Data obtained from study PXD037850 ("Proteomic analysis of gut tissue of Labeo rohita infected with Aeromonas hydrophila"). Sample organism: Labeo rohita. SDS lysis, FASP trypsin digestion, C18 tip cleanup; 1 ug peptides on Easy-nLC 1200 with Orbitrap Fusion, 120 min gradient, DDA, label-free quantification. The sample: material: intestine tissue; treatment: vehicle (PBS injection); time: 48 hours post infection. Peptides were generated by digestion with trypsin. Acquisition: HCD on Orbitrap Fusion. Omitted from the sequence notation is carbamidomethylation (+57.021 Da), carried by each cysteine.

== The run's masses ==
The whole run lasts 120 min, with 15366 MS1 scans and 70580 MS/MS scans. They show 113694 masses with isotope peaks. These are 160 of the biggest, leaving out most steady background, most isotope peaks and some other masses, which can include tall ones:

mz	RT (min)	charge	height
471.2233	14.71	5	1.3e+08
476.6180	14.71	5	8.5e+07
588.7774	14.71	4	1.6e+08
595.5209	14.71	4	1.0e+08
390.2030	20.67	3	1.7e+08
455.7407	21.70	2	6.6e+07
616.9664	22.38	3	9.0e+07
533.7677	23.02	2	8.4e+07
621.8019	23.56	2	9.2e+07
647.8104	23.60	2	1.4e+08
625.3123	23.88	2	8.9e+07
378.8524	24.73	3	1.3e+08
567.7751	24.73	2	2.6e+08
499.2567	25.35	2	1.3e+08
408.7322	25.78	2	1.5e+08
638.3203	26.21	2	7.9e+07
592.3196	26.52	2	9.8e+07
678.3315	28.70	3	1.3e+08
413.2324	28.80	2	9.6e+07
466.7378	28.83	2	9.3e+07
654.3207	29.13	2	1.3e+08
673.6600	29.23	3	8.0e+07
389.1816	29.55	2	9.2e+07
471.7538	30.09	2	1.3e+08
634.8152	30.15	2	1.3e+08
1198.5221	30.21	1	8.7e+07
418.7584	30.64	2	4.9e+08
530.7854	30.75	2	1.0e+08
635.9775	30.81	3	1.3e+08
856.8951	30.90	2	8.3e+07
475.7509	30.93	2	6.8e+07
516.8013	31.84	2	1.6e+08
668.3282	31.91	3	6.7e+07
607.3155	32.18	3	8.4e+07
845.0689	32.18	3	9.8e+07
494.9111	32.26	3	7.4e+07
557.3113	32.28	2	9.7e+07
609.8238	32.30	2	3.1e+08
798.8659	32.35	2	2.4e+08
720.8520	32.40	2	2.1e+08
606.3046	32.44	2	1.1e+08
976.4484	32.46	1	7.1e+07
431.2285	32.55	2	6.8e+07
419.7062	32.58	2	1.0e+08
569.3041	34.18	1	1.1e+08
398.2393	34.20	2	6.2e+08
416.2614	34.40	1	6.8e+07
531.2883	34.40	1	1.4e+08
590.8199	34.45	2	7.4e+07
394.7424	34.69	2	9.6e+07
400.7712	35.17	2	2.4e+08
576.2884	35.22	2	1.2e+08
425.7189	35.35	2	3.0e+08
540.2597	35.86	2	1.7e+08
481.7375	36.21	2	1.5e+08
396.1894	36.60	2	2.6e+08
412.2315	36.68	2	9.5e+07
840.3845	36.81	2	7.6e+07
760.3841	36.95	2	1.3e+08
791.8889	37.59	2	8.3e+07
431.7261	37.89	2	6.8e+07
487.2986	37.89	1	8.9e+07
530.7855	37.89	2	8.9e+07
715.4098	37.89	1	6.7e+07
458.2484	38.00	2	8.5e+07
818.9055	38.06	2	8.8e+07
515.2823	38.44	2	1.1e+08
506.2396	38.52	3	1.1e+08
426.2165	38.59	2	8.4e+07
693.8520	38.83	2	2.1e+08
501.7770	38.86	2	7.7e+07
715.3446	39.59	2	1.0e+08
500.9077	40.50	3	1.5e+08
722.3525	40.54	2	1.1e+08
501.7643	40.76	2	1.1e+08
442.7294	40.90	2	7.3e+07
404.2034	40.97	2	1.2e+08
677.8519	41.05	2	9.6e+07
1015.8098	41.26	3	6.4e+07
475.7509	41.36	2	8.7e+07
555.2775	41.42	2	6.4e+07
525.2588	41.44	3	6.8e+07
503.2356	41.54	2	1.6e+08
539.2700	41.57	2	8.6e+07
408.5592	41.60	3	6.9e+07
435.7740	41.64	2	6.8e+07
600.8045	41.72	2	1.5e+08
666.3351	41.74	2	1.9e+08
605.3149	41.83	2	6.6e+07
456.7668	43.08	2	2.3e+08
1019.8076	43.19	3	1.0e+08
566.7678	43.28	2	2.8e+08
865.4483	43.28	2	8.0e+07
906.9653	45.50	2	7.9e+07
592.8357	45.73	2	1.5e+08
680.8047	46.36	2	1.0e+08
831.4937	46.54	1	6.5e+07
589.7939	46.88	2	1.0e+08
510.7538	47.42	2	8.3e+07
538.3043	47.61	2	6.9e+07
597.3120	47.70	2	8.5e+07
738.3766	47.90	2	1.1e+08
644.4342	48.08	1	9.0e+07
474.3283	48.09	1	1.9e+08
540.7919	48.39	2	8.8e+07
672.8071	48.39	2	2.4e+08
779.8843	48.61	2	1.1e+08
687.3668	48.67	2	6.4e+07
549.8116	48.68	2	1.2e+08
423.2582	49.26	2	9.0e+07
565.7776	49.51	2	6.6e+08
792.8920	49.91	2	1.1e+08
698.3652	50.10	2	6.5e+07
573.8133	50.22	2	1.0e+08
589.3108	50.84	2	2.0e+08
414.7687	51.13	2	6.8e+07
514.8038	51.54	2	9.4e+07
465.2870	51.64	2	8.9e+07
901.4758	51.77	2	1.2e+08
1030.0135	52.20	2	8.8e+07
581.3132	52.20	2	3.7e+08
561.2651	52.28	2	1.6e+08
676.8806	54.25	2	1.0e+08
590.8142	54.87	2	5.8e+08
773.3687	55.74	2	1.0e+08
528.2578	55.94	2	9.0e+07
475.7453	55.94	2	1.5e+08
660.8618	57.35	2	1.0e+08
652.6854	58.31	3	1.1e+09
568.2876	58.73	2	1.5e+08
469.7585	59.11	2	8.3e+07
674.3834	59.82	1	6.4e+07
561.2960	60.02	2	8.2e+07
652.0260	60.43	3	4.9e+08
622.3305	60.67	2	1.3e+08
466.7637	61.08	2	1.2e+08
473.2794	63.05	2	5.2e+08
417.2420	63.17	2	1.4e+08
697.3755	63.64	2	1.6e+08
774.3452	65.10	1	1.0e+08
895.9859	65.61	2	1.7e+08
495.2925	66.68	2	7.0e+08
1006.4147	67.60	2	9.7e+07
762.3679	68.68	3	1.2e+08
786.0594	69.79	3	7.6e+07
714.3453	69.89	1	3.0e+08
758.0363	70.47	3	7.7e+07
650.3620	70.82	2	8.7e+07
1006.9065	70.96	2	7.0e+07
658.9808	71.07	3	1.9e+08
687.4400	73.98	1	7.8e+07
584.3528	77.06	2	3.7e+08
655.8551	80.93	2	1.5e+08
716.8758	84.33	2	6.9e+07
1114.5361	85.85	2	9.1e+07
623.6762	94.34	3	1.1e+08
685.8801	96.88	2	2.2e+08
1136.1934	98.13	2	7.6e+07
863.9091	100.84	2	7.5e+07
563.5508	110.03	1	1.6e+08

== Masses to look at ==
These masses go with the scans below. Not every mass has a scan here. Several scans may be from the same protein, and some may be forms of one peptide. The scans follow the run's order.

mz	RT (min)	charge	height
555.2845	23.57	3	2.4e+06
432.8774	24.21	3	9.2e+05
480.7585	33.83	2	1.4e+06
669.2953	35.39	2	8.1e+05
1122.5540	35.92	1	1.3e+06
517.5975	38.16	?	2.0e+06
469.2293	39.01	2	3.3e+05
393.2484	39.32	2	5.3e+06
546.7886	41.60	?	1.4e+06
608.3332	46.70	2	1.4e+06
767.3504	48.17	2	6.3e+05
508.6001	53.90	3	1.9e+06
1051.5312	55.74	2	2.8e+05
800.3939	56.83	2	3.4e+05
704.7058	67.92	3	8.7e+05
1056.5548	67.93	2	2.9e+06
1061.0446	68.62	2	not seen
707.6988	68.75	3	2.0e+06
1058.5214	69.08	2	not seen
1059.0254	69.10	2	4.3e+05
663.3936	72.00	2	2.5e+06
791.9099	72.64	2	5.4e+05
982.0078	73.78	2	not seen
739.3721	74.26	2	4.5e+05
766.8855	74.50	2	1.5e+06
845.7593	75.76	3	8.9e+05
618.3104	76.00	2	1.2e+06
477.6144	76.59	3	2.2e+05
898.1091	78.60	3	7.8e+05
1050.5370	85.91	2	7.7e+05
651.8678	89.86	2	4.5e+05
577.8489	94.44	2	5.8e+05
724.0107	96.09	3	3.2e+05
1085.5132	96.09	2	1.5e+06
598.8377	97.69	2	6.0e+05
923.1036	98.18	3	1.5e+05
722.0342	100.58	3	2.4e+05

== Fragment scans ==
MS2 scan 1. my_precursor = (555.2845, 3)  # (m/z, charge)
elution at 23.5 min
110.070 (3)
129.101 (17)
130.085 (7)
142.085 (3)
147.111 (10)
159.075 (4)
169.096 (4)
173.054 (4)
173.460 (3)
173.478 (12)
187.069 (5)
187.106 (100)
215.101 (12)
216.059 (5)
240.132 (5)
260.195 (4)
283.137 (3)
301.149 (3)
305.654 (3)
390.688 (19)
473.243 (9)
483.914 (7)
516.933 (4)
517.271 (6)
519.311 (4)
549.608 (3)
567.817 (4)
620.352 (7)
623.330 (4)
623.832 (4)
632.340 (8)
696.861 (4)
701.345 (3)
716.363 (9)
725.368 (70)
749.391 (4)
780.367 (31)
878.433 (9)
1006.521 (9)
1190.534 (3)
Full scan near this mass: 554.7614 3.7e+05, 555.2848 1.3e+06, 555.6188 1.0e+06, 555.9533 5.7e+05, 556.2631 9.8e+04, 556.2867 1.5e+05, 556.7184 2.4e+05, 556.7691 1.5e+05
Peak annotations: 187.106 a2, 725.368 y13^2, 129.101 y1-H2O, 215.101 b2, 147.111 y1, 716.363 y13-H2O^2, 878.433 y8, 1006.521 y9, 632.340 y11^2, 483.914 y13^3, 130.085 y1-NH3, 620.352 y6, 517.271 y14^3 isotope, 187.069 int GE, 749.391 y7, 519.311 y5, 567.817 y10^2, 516.933 y14^3, 623.832 y11-NH3^2, 623.330 y11-H2O^2, 696.861 y12^2, 260.195 y2, 159.075 int TG, 549.608 precursor-NH3^3
Candidate peptides:
- DVGEEKKEETTGTLK (99%)

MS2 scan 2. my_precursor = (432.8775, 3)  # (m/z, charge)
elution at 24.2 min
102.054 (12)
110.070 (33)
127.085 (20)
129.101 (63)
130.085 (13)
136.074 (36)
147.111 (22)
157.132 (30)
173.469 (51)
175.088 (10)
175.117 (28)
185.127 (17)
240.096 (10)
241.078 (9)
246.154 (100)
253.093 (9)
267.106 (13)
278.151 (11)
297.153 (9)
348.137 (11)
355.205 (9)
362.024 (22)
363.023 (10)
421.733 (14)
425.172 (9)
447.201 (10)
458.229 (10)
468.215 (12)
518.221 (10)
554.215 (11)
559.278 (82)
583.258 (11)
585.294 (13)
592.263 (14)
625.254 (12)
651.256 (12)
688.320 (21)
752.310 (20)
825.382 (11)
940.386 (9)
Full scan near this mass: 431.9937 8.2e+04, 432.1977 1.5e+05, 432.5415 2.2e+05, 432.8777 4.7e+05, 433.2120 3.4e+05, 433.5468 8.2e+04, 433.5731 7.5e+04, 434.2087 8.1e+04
Peak annotations: 246.154 y2, 559.278 y5, 110.070 immonium H, 157.132 a2, 175.117 y1, 688.320 y6, 185.127 b2, 592.263 y11^2, 267.106 int HE, 102.054 immonium E, 825.382 y7, 583.258 y11-H2O^2, 253.093 int DH, 425.172 int ATDH
Candidate peptides:
- IAATDHEPTDAR (99%)

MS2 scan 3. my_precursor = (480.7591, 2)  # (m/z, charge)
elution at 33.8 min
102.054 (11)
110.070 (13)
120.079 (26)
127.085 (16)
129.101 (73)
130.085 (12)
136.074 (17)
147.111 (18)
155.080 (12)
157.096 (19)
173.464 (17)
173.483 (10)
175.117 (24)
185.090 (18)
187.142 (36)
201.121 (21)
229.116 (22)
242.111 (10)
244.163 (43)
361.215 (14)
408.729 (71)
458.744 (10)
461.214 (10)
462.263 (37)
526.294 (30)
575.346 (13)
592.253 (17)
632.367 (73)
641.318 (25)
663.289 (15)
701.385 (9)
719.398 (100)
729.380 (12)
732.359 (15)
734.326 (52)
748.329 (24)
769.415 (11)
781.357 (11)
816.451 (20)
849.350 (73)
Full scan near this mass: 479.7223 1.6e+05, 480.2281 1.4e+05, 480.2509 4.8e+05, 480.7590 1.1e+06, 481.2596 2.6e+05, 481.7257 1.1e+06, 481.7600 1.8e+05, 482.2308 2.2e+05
Peak annotations: 719.398 y7, 632.367 y6, 408.729 y8^2, 462.263 y4, 175.117 y1, 816.451 y8, 361.215 y3, 575.346 y5, 242.111 b3, 701.385 y7-H2O
Candidate peptides:
- SGPSGLTSVR (99%)

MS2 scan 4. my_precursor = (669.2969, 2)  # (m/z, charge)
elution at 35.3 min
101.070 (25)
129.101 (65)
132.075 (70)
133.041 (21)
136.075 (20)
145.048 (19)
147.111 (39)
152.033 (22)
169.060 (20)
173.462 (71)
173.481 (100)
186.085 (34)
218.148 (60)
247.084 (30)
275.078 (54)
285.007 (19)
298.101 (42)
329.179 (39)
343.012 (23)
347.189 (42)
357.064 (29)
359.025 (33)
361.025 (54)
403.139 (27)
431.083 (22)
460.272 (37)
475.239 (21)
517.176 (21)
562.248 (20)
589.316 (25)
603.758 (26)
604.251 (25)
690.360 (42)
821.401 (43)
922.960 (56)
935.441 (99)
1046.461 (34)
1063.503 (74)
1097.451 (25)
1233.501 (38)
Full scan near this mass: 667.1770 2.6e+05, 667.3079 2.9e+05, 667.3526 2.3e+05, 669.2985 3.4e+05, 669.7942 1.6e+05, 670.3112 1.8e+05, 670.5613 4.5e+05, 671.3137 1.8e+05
Peak annotations: 935.441 y8, 1063.503 y9, 129.101 y1-H2O, 218.148 y2, 275.078 b2, 821.401 y7, 690.360 y6, 347.189 y3, 329.179 y3-H2O, 147.111 y1, 460.272 y4, 1046.461 y9-NH3, 247.084 a2, 403.139 b3, 603.758 y10-NH3^2, 101.070 immonium Q, 589.316 y5, 133.041 immonium C(cam), 517.176 b4
Candidate peptides:
- NCQNMTEIEAK (99%)

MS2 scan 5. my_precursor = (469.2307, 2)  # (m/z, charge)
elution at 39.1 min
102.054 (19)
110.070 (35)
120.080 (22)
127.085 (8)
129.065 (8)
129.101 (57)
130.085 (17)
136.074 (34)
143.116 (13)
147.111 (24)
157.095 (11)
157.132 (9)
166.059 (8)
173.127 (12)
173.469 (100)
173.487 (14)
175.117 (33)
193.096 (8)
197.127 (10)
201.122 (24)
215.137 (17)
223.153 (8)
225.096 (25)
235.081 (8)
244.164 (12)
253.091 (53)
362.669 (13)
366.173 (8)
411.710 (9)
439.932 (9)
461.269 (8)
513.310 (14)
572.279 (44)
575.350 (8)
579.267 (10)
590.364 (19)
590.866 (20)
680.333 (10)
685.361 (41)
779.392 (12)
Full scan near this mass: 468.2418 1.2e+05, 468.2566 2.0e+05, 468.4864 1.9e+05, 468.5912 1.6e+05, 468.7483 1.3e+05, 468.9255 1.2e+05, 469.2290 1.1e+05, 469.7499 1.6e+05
Peak annotations: 253.091 b2, 572.279 y4, 685.361 y5, 110.070 immonium H, 136.074 immonium Y, 175.117 y1, 225.096 a2, 120.080 immonium F, 411.710 y6^2, 366.173 b3, 235.081 b2-H2O
Candidate peptides:
- DHISFYR (70%)
- another sequence or form (30%)

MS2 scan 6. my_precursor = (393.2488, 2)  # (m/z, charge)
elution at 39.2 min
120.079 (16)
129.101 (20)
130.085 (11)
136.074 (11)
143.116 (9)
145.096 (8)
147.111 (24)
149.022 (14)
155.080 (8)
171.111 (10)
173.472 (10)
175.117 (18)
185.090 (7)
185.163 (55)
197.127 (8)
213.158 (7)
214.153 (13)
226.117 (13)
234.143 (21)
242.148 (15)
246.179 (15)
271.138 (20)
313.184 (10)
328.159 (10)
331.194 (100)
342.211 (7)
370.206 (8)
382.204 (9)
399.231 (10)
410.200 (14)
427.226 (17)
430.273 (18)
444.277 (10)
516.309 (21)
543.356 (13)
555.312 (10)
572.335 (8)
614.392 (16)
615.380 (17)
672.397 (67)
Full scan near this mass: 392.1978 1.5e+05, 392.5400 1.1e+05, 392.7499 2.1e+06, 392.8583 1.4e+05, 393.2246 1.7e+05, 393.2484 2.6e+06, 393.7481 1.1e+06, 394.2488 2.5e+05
Peak annotations: 672.397 y7, 147.111 y1, 516.309 y5, 271.138 int VGN, 129.101 y1-H2O, 615.380 y6, 246.179 y2, 130.085 y1-NH3, 328.159 int GVGN, 313.184 int NVV, 171.111 b2, 143.116 a2, 370.206 int VGNV
Candidate peptides:
- IGVGNVVK (99%)

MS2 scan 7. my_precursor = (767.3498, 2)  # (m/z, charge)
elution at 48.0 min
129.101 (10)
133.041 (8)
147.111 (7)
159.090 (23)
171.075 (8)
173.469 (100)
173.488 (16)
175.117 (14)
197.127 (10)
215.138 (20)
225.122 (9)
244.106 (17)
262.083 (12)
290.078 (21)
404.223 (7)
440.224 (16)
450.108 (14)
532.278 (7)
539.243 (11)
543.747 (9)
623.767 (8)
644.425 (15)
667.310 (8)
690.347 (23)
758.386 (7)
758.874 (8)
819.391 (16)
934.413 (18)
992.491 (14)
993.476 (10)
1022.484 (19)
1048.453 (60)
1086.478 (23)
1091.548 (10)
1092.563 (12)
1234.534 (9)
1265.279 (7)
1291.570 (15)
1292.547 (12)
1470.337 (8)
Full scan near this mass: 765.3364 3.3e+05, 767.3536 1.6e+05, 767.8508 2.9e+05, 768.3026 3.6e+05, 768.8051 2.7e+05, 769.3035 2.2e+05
Peak annotations: 1048.453 y9, 159.090 immonium W, 690.347 y6, 215.138 a2, 934.413 y8, 819.391 y7, 175.117 y1, 1234.534 y10, 225.122 b2-H2O, 532.278 y4, 404.223 y3
Candidate peptides:
- ELGWNDEGTQTQR (99%)

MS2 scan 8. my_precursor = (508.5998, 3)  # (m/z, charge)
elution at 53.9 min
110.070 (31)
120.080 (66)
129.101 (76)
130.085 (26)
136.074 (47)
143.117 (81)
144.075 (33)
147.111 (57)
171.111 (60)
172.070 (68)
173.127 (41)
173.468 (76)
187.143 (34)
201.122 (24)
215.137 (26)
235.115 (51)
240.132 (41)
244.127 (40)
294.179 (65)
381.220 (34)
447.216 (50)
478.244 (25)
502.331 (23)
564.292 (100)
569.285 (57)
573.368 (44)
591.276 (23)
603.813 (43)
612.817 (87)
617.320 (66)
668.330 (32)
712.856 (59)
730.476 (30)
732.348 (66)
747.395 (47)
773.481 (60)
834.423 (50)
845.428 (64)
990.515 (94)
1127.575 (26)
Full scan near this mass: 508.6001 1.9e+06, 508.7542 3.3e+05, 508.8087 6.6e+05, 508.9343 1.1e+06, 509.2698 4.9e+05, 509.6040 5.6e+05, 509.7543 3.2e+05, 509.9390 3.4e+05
Peak annotations: 564.292 y10^2, 990.515 y9, 612.817 y11^2, 143.117 a2, 129.101 y1-H2O, 120.080 immonium F, 294.179 y2, 171.111 b2, 712.856 y13^2, 147.111 y1, 235.115 int PH, 834.423 y7, 747.395 y6, 603.813 y11-H2O^2, 244.127 int GVS, 668.330 y12-H2O^2, 110.070 immonium H, 1127.575 y10, 130.085 y1-NH3
Candidate peptides:
- VAEPHGVSPENIFK (99%)

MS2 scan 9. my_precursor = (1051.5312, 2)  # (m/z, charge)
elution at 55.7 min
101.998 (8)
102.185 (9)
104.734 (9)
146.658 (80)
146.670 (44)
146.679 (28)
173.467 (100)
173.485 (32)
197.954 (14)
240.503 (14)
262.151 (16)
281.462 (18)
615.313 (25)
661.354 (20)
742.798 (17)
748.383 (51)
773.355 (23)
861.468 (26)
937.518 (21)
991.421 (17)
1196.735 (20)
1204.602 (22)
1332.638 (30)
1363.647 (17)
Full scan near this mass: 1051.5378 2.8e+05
Peak annotations: 748.383 y7, 861.468 y8, 1204.602 y11, 661.354 y6, 262.151 y2
Candidate peptides:
- AVAAGNSAQQEDVISTANLSR (90%)

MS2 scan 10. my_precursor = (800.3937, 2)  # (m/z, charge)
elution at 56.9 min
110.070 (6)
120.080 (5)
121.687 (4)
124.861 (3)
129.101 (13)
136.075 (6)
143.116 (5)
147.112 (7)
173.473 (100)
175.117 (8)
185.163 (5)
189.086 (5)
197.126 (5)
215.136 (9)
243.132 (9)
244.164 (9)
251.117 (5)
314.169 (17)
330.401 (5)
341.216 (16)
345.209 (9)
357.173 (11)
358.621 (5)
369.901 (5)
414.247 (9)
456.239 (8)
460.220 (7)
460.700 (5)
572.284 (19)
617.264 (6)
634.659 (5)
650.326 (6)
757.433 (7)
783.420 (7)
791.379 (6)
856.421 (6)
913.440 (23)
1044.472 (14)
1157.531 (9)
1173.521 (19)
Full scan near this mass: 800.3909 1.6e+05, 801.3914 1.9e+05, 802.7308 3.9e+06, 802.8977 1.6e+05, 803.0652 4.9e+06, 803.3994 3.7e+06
Peak annotations: 913.440 y10, 1173.521 y12, 314.169 b3, 1044.472 y11, 243.132 b2, 414.247 y4, 215.136 a2, 175.117 y1, 856.421 y9, 791.379 precursor-H2O^2
Candidate peptides:
- ELAIEMGGGEAQPAAR (99%)

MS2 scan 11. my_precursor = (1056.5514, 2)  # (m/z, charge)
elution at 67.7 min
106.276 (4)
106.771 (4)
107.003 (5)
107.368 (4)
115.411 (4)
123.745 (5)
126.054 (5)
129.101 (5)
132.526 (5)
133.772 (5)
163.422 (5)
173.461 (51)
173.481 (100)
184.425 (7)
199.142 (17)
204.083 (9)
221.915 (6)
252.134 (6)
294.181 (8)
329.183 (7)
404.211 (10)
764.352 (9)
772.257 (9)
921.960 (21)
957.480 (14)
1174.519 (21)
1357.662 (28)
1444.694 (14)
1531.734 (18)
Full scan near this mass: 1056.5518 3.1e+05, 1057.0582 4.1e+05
Peak annotations: 1357.662 y12, 921.960 y17^2, 1531.734 y14, 199.142 b2, 1444.694 y13, 957.480 y18^2, 404.211 y4, 129.101 y1-H2O
Candidate peptides:
- VVAPTISSPVCQEQLVEAGK (90%)

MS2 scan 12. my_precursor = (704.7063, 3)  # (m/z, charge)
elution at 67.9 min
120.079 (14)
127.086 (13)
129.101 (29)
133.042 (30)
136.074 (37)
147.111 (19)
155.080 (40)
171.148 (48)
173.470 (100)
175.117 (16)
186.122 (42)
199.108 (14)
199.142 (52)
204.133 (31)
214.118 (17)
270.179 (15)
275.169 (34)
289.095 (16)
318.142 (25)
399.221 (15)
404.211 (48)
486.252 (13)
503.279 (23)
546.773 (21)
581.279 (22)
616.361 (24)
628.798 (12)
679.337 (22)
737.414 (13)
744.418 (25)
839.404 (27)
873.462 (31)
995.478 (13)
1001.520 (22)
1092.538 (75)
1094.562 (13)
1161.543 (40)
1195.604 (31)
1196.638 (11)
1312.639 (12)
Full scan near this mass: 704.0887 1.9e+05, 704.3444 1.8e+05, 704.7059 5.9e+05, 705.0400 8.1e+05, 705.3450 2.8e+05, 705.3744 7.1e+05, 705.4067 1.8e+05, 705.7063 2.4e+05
Peak annotations: 199.142 b2, 171.148 a2, 404.211 y4, 186.122 y2-H2O, 1161.543 y10, 275.169 y3, 873.462 y8, 204.133 y2, 133.042 immonium C(cam), 129.101 y1-H2O, 744.418 y7, 616.361 y6, 503.279 y5, 581.279 y10^2, 1001.520 y9, 679.337 y12^2, 147.111 y1, 289.095 int CQ, 399.221 int PTIS, 270.179 b3, 199.108 int PT, 486.252 y5-NH3, 737.414 b8-H2O
Candidate peptides:
- VVAPTISSPVCQEQLVEAGK (99%)

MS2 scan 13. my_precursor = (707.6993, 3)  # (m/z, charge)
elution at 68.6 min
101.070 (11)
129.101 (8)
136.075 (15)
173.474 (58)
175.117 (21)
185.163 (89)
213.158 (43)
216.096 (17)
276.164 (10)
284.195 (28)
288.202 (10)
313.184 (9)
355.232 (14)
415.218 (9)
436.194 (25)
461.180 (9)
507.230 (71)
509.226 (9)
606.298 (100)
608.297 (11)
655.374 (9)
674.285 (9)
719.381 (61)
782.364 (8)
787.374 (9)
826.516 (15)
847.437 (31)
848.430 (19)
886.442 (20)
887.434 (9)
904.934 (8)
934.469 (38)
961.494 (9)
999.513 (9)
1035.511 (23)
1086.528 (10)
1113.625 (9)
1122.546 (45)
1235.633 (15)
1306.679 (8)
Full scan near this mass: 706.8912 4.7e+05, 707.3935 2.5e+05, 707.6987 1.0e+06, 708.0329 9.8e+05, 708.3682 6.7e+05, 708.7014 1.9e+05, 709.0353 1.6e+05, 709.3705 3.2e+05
Peak annotations: 606.298 y5, 185.163 a2, 507.230 y4, 719.381 y6, 1122.546 y10, 213.158 b2, 934.469 y8, 847.437 y7, 284.195 b3, 436.194 y3, 1035.511 y9, 175.117 y1, 886.442 b9, 216.096 int SQ, 1235.633 y11, 355.232 b4, 101.070 immonium Q, 276.164 y2, 461.180 int ATQC, 999.513 b10, 655.374 b7, 415.218 y7-H2O^2, 1306.679 y12
Candidate peptides:
- VIAAATQCALSTSQLVACTR (99%)

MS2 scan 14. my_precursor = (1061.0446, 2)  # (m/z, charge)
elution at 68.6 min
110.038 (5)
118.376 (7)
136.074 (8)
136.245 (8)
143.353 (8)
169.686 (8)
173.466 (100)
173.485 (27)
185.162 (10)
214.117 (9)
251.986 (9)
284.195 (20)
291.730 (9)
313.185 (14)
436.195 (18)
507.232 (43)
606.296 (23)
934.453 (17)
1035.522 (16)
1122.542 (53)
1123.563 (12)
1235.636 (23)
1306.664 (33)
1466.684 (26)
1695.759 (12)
The same neutral mass as scan 13, in a different charge state and at about the same time. Shared peaks include that scan's b3, y3, y4, y5, y9, y10, y11 and y12.
Peak annotations: 1122.542 y10, 507.232 y4, 1306.664 y12, 1466.684 y13, 606.296 y5, 1235.636 y11, 284.195 b3, 436.195 y3, 1035.522 y9, 185.162 a2, 214.117 int AAA
Candidate peptides:
- VIAAATQCALSTSQLVACTR (90%)

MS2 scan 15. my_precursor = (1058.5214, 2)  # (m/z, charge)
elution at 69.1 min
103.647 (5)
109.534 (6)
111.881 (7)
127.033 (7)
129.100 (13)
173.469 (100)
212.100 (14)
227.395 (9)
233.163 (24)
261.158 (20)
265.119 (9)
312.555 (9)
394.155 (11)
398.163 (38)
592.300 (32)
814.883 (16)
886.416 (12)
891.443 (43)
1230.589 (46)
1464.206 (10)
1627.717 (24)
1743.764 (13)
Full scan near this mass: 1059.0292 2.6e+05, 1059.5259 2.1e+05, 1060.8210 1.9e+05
Peak annotations: 1230.589 y11, 891.443 y8, 398.163 int DPNA, 592.300 y5, 233.163 a2, 261.158 b2, 129.100 y1-H2O, 886.416 b8
Candidate peptides:
- FLLDPNADPNQPTTPQGYK (60%)
- another sequence or form (40%)

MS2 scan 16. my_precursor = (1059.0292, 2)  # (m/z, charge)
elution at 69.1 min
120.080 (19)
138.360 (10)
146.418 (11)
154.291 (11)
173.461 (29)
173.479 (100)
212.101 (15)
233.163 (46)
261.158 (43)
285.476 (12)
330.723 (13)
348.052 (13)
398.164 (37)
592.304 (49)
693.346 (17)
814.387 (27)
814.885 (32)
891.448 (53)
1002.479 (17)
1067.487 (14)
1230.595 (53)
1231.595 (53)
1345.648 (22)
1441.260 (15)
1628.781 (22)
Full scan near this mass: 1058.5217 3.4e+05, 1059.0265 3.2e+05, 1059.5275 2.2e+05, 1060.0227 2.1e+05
Peak annotations: 1231.595 y11 isotope, 1230.595 y11, 891.448 y8, 592.304 y5, 233.163 a2, 261.158 b2, 398.164 int DPNA, 814.885 y15^2 isotope, 814.387 y15^2, 1345.648 y12, 120.080 immonium F, 693.346 y6, 1002.479 y9-NH3, 212.101 int PN
Candidate peptides:
- FLLDPNADPNQPTTPQGYK selected as M+1 (90%)

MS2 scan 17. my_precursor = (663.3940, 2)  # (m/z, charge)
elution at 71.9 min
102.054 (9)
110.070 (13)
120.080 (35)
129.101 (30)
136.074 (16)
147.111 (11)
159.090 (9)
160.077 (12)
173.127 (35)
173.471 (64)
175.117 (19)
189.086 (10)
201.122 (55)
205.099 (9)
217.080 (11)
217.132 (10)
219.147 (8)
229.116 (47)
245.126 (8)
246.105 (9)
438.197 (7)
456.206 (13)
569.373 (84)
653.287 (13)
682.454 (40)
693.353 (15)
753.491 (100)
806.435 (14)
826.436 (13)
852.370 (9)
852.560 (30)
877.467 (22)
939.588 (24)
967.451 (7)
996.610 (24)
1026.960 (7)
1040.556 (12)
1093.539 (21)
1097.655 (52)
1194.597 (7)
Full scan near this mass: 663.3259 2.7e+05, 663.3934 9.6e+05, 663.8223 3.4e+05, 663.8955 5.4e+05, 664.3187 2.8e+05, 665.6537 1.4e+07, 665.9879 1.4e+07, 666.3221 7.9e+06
Peak annotations: 753.491 y7, 569.373 y5, 201.122 a2, 1097.655 y11, 229.116 b2, 682.454 y6, 852.560 y8, 996.610 y10, 939.588 y9, 175.117 y1, 456.206 b5-H2O, 102.054 immonium E, 246.105 int TGS
Candidate peptides:
- VETGSVALPAIIR (99%)

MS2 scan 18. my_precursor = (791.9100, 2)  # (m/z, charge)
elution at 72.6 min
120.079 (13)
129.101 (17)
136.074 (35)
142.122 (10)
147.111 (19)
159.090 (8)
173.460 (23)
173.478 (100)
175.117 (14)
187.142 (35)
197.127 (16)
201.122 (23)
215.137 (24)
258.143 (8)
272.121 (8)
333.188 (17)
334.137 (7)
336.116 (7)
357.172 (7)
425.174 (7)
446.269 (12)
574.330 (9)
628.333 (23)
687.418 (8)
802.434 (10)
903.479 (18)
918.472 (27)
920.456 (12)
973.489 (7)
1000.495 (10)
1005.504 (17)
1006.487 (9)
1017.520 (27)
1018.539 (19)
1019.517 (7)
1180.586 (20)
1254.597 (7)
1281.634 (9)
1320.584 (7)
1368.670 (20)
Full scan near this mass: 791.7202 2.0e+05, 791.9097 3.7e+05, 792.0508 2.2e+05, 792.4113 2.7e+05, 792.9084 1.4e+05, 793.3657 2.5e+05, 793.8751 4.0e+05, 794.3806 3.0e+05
Peak annotations: 187.142 a2, 136.074 immonium Y, 1017.520 y8, 215.137 b2, 1180.586 y9, 1368.670 y11, 147.111 y1, 903.479 y7, 129.101 y1-H2O, 333.188 y2, 197.127 b2-H2O, 446.269 y3, 1000.495 y8-NH3, 802.434 y6, 574.330 y4, 1281.634 y10, 687.418 y5, 159.090 immonium W, 357.172 int DLQ
Candidate peptides:
- ITSTYNTDLQLWK (99%)

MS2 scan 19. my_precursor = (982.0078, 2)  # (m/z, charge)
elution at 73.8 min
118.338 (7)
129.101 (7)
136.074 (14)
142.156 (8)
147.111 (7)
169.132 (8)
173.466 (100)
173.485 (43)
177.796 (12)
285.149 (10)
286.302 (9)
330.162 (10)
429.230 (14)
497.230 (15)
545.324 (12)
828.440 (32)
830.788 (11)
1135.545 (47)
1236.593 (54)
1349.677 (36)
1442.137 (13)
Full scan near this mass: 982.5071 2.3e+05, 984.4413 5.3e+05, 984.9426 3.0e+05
Peak annotations: 1236.593 y12, 1135.545 b11, 1349.677 y13, 828.440 b8, 497.230 b5-H2O, 429.230 int TEVV, 136.074 immonium Y, 545.324 y5, 330.162 int TEV, 147.111 y1, 129.101 y1-H2O
Candidate peptides:
- GQTEVVITGYSPADDGLIK (90%)

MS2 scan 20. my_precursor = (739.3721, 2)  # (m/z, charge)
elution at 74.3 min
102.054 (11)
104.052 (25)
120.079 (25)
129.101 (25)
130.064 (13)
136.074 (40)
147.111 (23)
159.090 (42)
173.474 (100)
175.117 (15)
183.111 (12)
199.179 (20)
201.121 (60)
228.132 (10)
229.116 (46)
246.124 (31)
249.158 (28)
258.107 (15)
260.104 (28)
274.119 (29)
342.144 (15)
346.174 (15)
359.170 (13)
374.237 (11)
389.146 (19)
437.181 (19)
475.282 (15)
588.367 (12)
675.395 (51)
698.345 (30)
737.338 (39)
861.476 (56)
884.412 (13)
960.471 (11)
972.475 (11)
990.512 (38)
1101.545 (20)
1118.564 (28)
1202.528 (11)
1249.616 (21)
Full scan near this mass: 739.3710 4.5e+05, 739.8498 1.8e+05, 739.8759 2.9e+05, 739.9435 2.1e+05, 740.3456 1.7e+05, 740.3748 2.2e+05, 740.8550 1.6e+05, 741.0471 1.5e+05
Peak annotations: 201.121 a2, 861.476 y7, 675.395 y6, 229.116 b2, 159.090 immonium W, 990.512 y8, 260.104 int MQ, 1118.564 y9, 129.101 y1-H2O, 104.052 immonium M, 147.111 y1, 1249.616 y10, 1101.545 y9-NH3, 389.146 int MQE, 342.144 b3-H2O, 475.282 y4, 258.107 int QE, 359.170 int VMQ, 588.367 y5, 102.054 a1, 374.237 y3, 228.132 int NI
Candidate peptides:
- EVMQEWSLTNIK (99%)

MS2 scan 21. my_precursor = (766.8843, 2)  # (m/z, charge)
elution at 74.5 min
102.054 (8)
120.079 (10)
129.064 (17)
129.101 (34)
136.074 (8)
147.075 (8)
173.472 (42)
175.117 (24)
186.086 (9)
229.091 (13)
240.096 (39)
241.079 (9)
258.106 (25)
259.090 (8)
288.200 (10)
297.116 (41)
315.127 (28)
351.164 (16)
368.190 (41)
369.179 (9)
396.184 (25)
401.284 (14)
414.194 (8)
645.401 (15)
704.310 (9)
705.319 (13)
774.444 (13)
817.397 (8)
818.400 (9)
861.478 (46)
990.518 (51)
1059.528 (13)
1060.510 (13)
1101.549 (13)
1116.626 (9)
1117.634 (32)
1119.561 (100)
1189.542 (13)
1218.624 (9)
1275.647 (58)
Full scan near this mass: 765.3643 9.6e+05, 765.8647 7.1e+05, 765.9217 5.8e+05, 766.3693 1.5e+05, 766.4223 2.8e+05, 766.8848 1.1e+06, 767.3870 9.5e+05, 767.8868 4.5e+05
Peak annotations: 1119.561 y9, 1275.647 y11, 990.518 y8, 861.478 y7, 297.116 b3-H2O, 240.096 b2-H2O, 315.127 b3, 396.184 b4-H2O, 258.106 b2, 175.117 y1, 645.401 y5, 401.284 y3, 774.444 y6, 1101.549 y9-H2O, 288.200 y2, 241.079 b2-NH3, 186.086 int QG, 1218.624 y10, 102.054 a1, 414.194 b4, 259.090 int EE
Candidate peptides:
- EQGVEESEMLLLR (99%)

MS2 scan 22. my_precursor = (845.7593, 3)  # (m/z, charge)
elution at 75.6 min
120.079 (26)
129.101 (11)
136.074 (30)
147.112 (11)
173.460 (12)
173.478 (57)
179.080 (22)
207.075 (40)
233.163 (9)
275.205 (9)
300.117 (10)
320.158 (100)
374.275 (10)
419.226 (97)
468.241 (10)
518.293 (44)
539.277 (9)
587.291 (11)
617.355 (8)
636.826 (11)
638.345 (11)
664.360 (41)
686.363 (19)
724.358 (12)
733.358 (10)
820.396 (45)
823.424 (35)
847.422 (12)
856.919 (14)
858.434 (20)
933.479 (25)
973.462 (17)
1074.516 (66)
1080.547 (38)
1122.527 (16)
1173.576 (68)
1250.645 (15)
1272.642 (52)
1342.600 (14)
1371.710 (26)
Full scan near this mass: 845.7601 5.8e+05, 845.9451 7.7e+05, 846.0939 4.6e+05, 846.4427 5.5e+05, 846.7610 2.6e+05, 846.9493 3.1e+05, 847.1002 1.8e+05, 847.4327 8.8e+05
Peak annotations: 820.396 y7, 1080.547 y9, 823.424 b8, 136.074 immonium Y, 120.079 immonium F, 933.479 y8, 1122.527 b11, 1250.645 y11, 856.919 y15^2, 1342.600 b13, 638.345 b6, 129.101 y1-H2O, 147.112 y1, 733.358 y6, 300.117 int PSD, 374.275 y3, 539.277 int PEAQL, 275.205 y2
Candidate peptides:
- VPEAQLGQPSDYGLFLSDEDVKK (90%)

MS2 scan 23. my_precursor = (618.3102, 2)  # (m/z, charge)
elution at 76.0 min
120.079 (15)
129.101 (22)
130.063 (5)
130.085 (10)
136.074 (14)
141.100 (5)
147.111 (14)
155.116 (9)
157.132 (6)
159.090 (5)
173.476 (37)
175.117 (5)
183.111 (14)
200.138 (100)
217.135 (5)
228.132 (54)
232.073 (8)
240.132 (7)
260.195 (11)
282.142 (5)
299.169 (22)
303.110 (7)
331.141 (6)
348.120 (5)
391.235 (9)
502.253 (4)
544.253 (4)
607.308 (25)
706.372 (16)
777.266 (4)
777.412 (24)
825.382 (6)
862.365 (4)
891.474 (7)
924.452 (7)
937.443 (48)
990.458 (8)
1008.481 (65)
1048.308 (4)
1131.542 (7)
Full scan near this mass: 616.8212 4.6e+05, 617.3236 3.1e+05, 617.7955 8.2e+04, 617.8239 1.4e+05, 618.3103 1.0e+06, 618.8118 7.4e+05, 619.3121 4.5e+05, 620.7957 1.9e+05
Peak annotations: 200.138 a2, 1008.481 y9, 228.132 b2, 937.443 y8, 607.308 y5, 777.412 y7, 129.101 y1-H2O, 299.169 b3, 706.372 y6, 147.111 y1, 260.195 y2, 130.085 y1-NH3, 391.235 y3, 232.073 int AC, 303.110 int ACA, 331.141 int CAV, 282.142 b3-NH3, 348.120 int SEM
Candidate peptides:
- NLACAVSEMLK (99%)

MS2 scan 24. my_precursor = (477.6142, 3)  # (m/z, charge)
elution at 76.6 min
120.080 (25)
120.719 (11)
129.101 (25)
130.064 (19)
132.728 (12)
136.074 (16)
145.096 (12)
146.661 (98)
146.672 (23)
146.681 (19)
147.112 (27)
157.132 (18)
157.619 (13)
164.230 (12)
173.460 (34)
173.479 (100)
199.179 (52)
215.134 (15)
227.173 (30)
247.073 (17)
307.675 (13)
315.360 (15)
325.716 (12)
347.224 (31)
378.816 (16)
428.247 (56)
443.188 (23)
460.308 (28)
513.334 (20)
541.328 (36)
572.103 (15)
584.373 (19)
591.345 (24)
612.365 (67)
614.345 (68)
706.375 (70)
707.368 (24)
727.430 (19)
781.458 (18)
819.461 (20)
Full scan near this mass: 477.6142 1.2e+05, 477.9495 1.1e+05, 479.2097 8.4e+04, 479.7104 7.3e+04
Peak annotations: 706.375 y6, 614.345 y11-H2O^2, 612.365 b6, 428.247 b4, 541.328 b5, 347.224 y3, 460.308 y4, 147.112 y1, 129.101 y1-H2O, 591.345 y5, 819.461 y7, 513.334 a5, 584.373 a6
Candidate peptides:
- KGEILALDMLTVK (99%)

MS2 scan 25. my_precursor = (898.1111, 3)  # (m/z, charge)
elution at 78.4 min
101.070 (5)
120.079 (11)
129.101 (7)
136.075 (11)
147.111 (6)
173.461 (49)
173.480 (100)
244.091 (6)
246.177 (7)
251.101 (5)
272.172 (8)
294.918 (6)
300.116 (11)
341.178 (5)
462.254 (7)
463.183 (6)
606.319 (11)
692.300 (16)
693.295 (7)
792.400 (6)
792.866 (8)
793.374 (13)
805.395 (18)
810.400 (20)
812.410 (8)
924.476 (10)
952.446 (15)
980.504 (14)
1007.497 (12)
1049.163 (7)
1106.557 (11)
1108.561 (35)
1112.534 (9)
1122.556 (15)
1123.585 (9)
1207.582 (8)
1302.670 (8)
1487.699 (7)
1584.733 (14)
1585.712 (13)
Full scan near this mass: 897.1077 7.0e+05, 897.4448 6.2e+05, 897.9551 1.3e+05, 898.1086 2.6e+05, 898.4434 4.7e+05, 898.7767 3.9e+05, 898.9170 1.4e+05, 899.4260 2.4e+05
Peak annotations: 1108.561 b10, 810.400 b7, 805.395 y7, 692.300 y6, 1122.556 y10, 952.446 y8, 1584.733 y14, 980.504 b9, 793.374 b7-NH3, 120.079 immonium F, 136.075 immonium Y, 300.116 int PSD, 792.866 y14^2, 246.177 y2, 129.101 y1-H2O, 462.254 b8^2, 792.400 b7-H2O, 147.111 y1, 101.070 immonium Q
Candidate peptides:
- ERVPEAQLGQPSDYGLFLSDEDVK (90%)

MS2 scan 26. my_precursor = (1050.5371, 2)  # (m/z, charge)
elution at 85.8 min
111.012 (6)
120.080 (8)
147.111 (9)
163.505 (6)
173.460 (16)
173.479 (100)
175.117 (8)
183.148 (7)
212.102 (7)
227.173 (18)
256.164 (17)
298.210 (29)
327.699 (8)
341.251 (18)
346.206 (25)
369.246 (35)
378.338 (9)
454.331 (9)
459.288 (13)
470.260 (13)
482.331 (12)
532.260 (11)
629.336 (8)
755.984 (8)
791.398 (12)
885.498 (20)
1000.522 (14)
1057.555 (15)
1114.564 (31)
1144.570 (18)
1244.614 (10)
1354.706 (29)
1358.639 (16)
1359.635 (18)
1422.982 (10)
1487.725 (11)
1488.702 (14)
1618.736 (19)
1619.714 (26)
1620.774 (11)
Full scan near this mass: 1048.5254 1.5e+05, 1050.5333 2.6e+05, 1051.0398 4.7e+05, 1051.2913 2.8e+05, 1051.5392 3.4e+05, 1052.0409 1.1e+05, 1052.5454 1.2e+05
Peak annotations: 369.246 b4, 1114.564 y12, 298.210 b3, 346.206 y4, 885.498 y9, 1618.736 y16, 341.251 a4, 227.173 b2, 1359.635 y14 isotope, 256.164 int LAA, 1358.639 y14, 1057.555 y11, 1000.522 y10, 459.288 y5, 482.331 b5, 454.331 a5, 147.111 y1
Candidate peptides:
- LLAALMEDEGGN(deam)GQQLLGAAK (98%)

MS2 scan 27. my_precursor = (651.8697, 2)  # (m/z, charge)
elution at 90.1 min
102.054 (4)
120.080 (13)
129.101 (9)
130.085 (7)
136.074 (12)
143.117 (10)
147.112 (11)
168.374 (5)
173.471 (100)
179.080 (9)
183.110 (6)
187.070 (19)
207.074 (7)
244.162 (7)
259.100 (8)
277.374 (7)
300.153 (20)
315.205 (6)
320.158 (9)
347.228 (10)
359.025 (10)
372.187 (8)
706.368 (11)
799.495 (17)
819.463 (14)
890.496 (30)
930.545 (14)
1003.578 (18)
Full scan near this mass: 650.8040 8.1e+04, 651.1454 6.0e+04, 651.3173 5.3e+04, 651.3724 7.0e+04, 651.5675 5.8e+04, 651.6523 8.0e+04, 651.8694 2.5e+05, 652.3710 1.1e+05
Relative to scan 24, the neutral mass is about 128.10 Da lighter. Recurring here: that scan's y1, y3 and y7. Moved by the same mass: scan 24's b4 to 300.153 (b3 here).
Peak annotations: 890.496 y8, 300.153 b3, 187.070 b2, 1003.578 y9, 819.463 y7, 147.112 y1, 347.228 y3, 129.101 y1-H2O, 130.085 y1-NH3, 102.054 immonium E
Candidate peptides:
- GEILALDMLTVK (99%)

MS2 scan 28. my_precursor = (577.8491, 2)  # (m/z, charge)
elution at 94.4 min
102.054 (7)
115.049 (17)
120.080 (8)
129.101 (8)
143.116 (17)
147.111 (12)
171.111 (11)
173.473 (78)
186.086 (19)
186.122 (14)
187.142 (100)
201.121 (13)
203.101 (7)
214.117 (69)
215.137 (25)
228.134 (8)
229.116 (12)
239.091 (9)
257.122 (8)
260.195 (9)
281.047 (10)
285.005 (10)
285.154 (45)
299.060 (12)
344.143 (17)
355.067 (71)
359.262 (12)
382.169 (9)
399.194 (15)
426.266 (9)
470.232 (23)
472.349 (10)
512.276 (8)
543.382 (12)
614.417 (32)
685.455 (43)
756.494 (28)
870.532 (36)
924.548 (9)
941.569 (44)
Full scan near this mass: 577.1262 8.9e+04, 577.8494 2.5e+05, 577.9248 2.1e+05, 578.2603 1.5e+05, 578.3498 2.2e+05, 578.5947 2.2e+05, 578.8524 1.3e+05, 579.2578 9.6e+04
Peak annotations: 214.117 b2, 285.154 b3, 941.569 y10, 685.455 y7, 870.532 y9, 614.417 y6, 756.494 y8, 470.232 b5, 186.086 int AN, 115.049 b1, 143.116 int VA-CO, 399.194 b4, 186.122 a2, 543.382 y5, 147.111 y1, 359.262 y3, 171.111 int VA, 472.349 y4, 382.169 b4-NH3, 260.195 y2, 924.548 y10-NH3, 257.122 int ANA, 129.101 y1-H2O
Candidate peptides:
- (carb)-AVANAAAALVLK (85%)
- another sequence or form (15%)

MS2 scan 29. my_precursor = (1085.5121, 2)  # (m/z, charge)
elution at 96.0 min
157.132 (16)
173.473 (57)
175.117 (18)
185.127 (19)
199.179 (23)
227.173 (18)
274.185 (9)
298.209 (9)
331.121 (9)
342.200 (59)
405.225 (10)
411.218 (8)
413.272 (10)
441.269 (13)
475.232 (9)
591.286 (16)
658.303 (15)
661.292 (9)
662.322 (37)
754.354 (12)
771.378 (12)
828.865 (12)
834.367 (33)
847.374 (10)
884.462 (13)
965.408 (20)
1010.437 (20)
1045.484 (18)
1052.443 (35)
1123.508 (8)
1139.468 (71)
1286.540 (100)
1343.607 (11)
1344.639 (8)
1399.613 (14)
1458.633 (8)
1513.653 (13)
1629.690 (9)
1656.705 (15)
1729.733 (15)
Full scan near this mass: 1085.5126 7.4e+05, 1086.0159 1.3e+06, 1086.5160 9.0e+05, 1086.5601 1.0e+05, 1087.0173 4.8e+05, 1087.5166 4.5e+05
Peak annotations: 1286.540 y12, 1139.468 y11, 342.200 b3, 662.322 y6, 1052.443 y10, 834.367 y8, 199.179 a2, 965.408 y9, 227.173 b2, 175.117 y1, 591.286 y5, 1729.733 y16, 1399.613 y13, 884.462 b8, 441.269 b4, 1513.653 y14, 754.354 b7-NH3, 771.378 b7, 405.225 y3, 413.272 a4, 274.185 y2, 331.121 int TDN
Candidate peptides:
- ILDVTDNIFSSMGDAGEMVR (99%)
Apparently also in the isolation window: AILTDPTNGYIYWADWNR, 2+, precursor 1085.03. Ions: 185.127 b2, 298.209 b3, 847.374 y6, 1010.437 y7, 1343.607 y10

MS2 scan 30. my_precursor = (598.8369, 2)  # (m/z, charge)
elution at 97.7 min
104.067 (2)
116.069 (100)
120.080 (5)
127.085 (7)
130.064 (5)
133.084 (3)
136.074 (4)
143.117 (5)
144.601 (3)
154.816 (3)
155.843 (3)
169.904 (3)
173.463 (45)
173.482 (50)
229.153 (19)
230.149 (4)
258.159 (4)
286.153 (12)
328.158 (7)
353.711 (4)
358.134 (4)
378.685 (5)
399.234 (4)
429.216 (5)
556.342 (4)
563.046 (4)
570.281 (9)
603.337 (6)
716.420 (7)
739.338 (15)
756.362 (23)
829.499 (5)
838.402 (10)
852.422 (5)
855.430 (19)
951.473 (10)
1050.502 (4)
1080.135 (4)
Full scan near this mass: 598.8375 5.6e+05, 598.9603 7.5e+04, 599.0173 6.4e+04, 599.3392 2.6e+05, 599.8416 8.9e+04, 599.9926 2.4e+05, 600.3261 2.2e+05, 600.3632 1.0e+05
Peak annotations: 116.069 y1, 756.362 b6, 229.153 y2, 855.430 b7, 739.338 b6-NH3, 286.153 b2, 838.402 b7-NH3, 328.158 int NNV, 399.234 b3, 358.134 int ENN, 258.159 a2
Candidate peptides:
- VWLENNVLLP (99%)

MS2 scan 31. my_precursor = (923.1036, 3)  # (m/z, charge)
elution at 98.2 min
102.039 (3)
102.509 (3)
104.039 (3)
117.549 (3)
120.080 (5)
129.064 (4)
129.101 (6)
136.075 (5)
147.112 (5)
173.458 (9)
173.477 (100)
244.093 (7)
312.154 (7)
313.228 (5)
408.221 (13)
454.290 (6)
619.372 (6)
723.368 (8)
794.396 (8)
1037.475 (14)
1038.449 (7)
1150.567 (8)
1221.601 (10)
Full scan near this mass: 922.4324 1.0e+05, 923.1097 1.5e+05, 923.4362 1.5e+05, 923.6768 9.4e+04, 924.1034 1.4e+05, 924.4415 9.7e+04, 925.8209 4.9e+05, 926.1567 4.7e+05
Peak annotations: 1037.475 y9, 408.221 y3, 1221.601 y11, 1150.567 y10, 723.368 y6, 794.396 y7, 312.154 b3-H2O, 129.101 y1-H2O, 120.080 immonium F, 147.112 y1
Candidate peptides:
- ETVLGIACQMADQEALDQASDIFNK (90%)

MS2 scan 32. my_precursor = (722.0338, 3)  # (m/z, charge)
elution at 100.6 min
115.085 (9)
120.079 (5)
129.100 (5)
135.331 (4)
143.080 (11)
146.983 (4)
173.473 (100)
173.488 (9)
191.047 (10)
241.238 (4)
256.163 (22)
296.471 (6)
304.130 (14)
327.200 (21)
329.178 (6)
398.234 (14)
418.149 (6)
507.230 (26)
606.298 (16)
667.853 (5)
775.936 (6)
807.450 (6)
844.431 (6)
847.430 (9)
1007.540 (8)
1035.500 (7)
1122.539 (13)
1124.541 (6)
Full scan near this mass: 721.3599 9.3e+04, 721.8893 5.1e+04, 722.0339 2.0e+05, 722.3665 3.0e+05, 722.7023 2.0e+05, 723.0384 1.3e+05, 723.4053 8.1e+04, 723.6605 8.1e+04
Peak annotations: 507.230 y4, 256.163 b2, 327.200 b3, 606.298 y5, 398.234 b4, 1122.539 y10, 143.080 b1, 847.430 y7, 115.085 a1, 1035.500 y9, 329.178 int SQL
Candidate peptides:
- (carb)-VIAAATQCALSTSQLVACTR (40%)
- another sequence or form (60%)

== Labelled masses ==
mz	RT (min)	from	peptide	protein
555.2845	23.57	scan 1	DVGEEKKEETTGTLK	Talin-1 isoform X1 (A0A498LW71)
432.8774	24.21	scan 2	IAATDHEPTDAR	Aminopeptidase (A0ABQ8M683)
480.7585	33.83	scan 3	SGPSGLTSVR	Aminopeptidase (A0ABQ8M683)
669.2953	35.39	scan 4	NCQNMTEIEAK	Talin-1 isoform X1 (A0A498LW71)
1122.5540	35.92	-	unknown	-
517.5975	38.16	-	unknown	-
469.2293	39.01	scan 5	DHISFYR (uncertain)	Aminopeptidase (A0ABQ8M683), if the peptide is right
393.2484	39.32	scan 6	IGVGNVVK	Talin-1 isoform X1 (A0A498LW71)
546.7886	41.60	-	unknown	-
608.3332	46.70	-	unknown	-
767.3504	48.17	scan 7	ELGWNDEGTQTQR	Aminopeptidase (A0ABQ8M683)
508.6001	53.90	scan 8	VAEPHGVSPENIFK	Sialic acid synthase (A0ABQ8LCX6)
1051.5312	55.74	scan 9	AVAAGNSAQQEDVISTANLSR	a variant or close relative of Talin-1 isoform X1 (A0A498LW71)
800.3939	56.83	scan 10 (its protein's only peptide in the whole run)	ELAIEMGGGEAQPAAR	Kunitz-type U19-barytoxin-Tl1a (A0ABQ8LC14) (rests on one peptide)
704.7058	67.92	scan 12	VVAPTISSPVCQEQLVEAGK	Talin-1 isoform X1 (A0A498LW71)
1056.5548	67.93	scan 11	VVAPTISSPVCQEQLVEAGK	Talin-1 isoform X1 (A0A498LW71)
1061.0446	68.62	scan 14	VIAAATQCALSTSQLVACTR	Talin-1 isoform X1 (A0A498LW71)
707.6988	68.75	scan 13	VIAAATQCALSTSQLVACTR	Talin-1 isoform X1 (A0A498LW71)
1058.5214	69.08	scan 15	FLLDPNADPNQPTTPQGYK (uncertain)	Aminopeptidase (A0ABQ8M683), if the peptide is right
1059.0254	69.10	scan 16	FLLDPNADPNQPTTPQGYK selected as M+1	Aminopeptidase (A0ABQ8M683)
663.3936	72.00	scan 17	VETGSVALPAIIR	Talin-1 isoform X1 (A0A498LW71)
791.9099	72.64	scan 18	ITSTYNTDLQLWK	Aminopeptidase (A0ABQ8M683)
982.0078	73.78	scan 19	GQTEVVITGYSPADDGLIK	Aminopeptidase (A0ABQ8M683)
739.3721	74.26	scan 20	EVMQEWSLTNIK	Talin-1 isoform X1 (A0A498LW71)
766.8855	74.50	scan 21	EQGVEESEMLLLR	Talin-1 isoform X1 (A0A498LW71)
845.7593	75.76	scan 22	VPEAQLGQPSDYGLFLSDEDVKK	Talin-1 isoform X1 (A0A498LW71)
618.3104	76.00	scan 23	NLACAVSEMLK	Talin-1 isoform X1 (A0A498LW71)
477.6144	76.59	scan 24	KGEILALDMLTVK	Sialic acid synthase (A0ABQ8LCX6)
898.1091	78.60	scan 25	ERVPEAQLGQPSDYGLFLSDEDVK	Talin-1 isoform X1 (A0A498LW71)
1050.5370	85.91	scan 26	LLAALMEDEGGN(deam)GQQLLGAAK	Talin-1 isoform X1 (A0A498LW71)
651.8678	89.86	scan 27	GEILALDMLTVK	Sialic acid synthase (A0ABQ8LCX6)
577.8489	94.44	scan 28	(carb)-AVANAAAALVLK	Talin-1 isoform X1 (A0A498LW71)
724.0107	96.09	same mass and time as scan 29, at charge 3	ILDVTDNIFSSMGDAGEMVR	Talin-1 isoform X1 (A0A498LW71)
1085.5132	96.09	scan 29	ILDVTDNIFSSMGDAGEMVR	Talin-1 isoform X1 (A0A498LW71)
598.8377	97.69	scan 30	VWLENNVLLP	Aminopeptidase (A0ABQ8M683)
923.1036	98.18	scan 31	ETVLGIACQMADQEALDQASDIFNK	Aminopeptidase (A0ABQ8M683)
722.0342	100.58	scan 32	(carb)-VIAAATQCALSTSQLVACTR (only a guess)	Talin-1 isoform X1 (A0A498LW71), if the peptide is right

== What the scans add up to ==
- Scans 1, 4, 6, 9, 11, 12, 13, 14, 17, 20, 21, 22, 23, 25, 26, 28 and 29: 15 peptides of Talin-1 isoform X1 (ROHU_010429, A0A498LW71) or of its close relatives. Scan 32 may belong here too.
- Scans 2, 3, 7, 16, 18, 19, 30 and 31: 8 peptides of Aminopeptidase (H4Q32_009083, A0ABQ8M683). These scans cover residues 144-153, 214-225, 544-562, 584-602, 714-726, 730-754, 882-894 and 935-944 of its 944 residues. Scans 5 and 15 may belong here too.
- Scans 8, 24 and 27: 3 peptides of Sialic acid synthase (H4Q32_018698, A0ABQ8LCX6). These scans cover residues 310-336 of its 359 residues.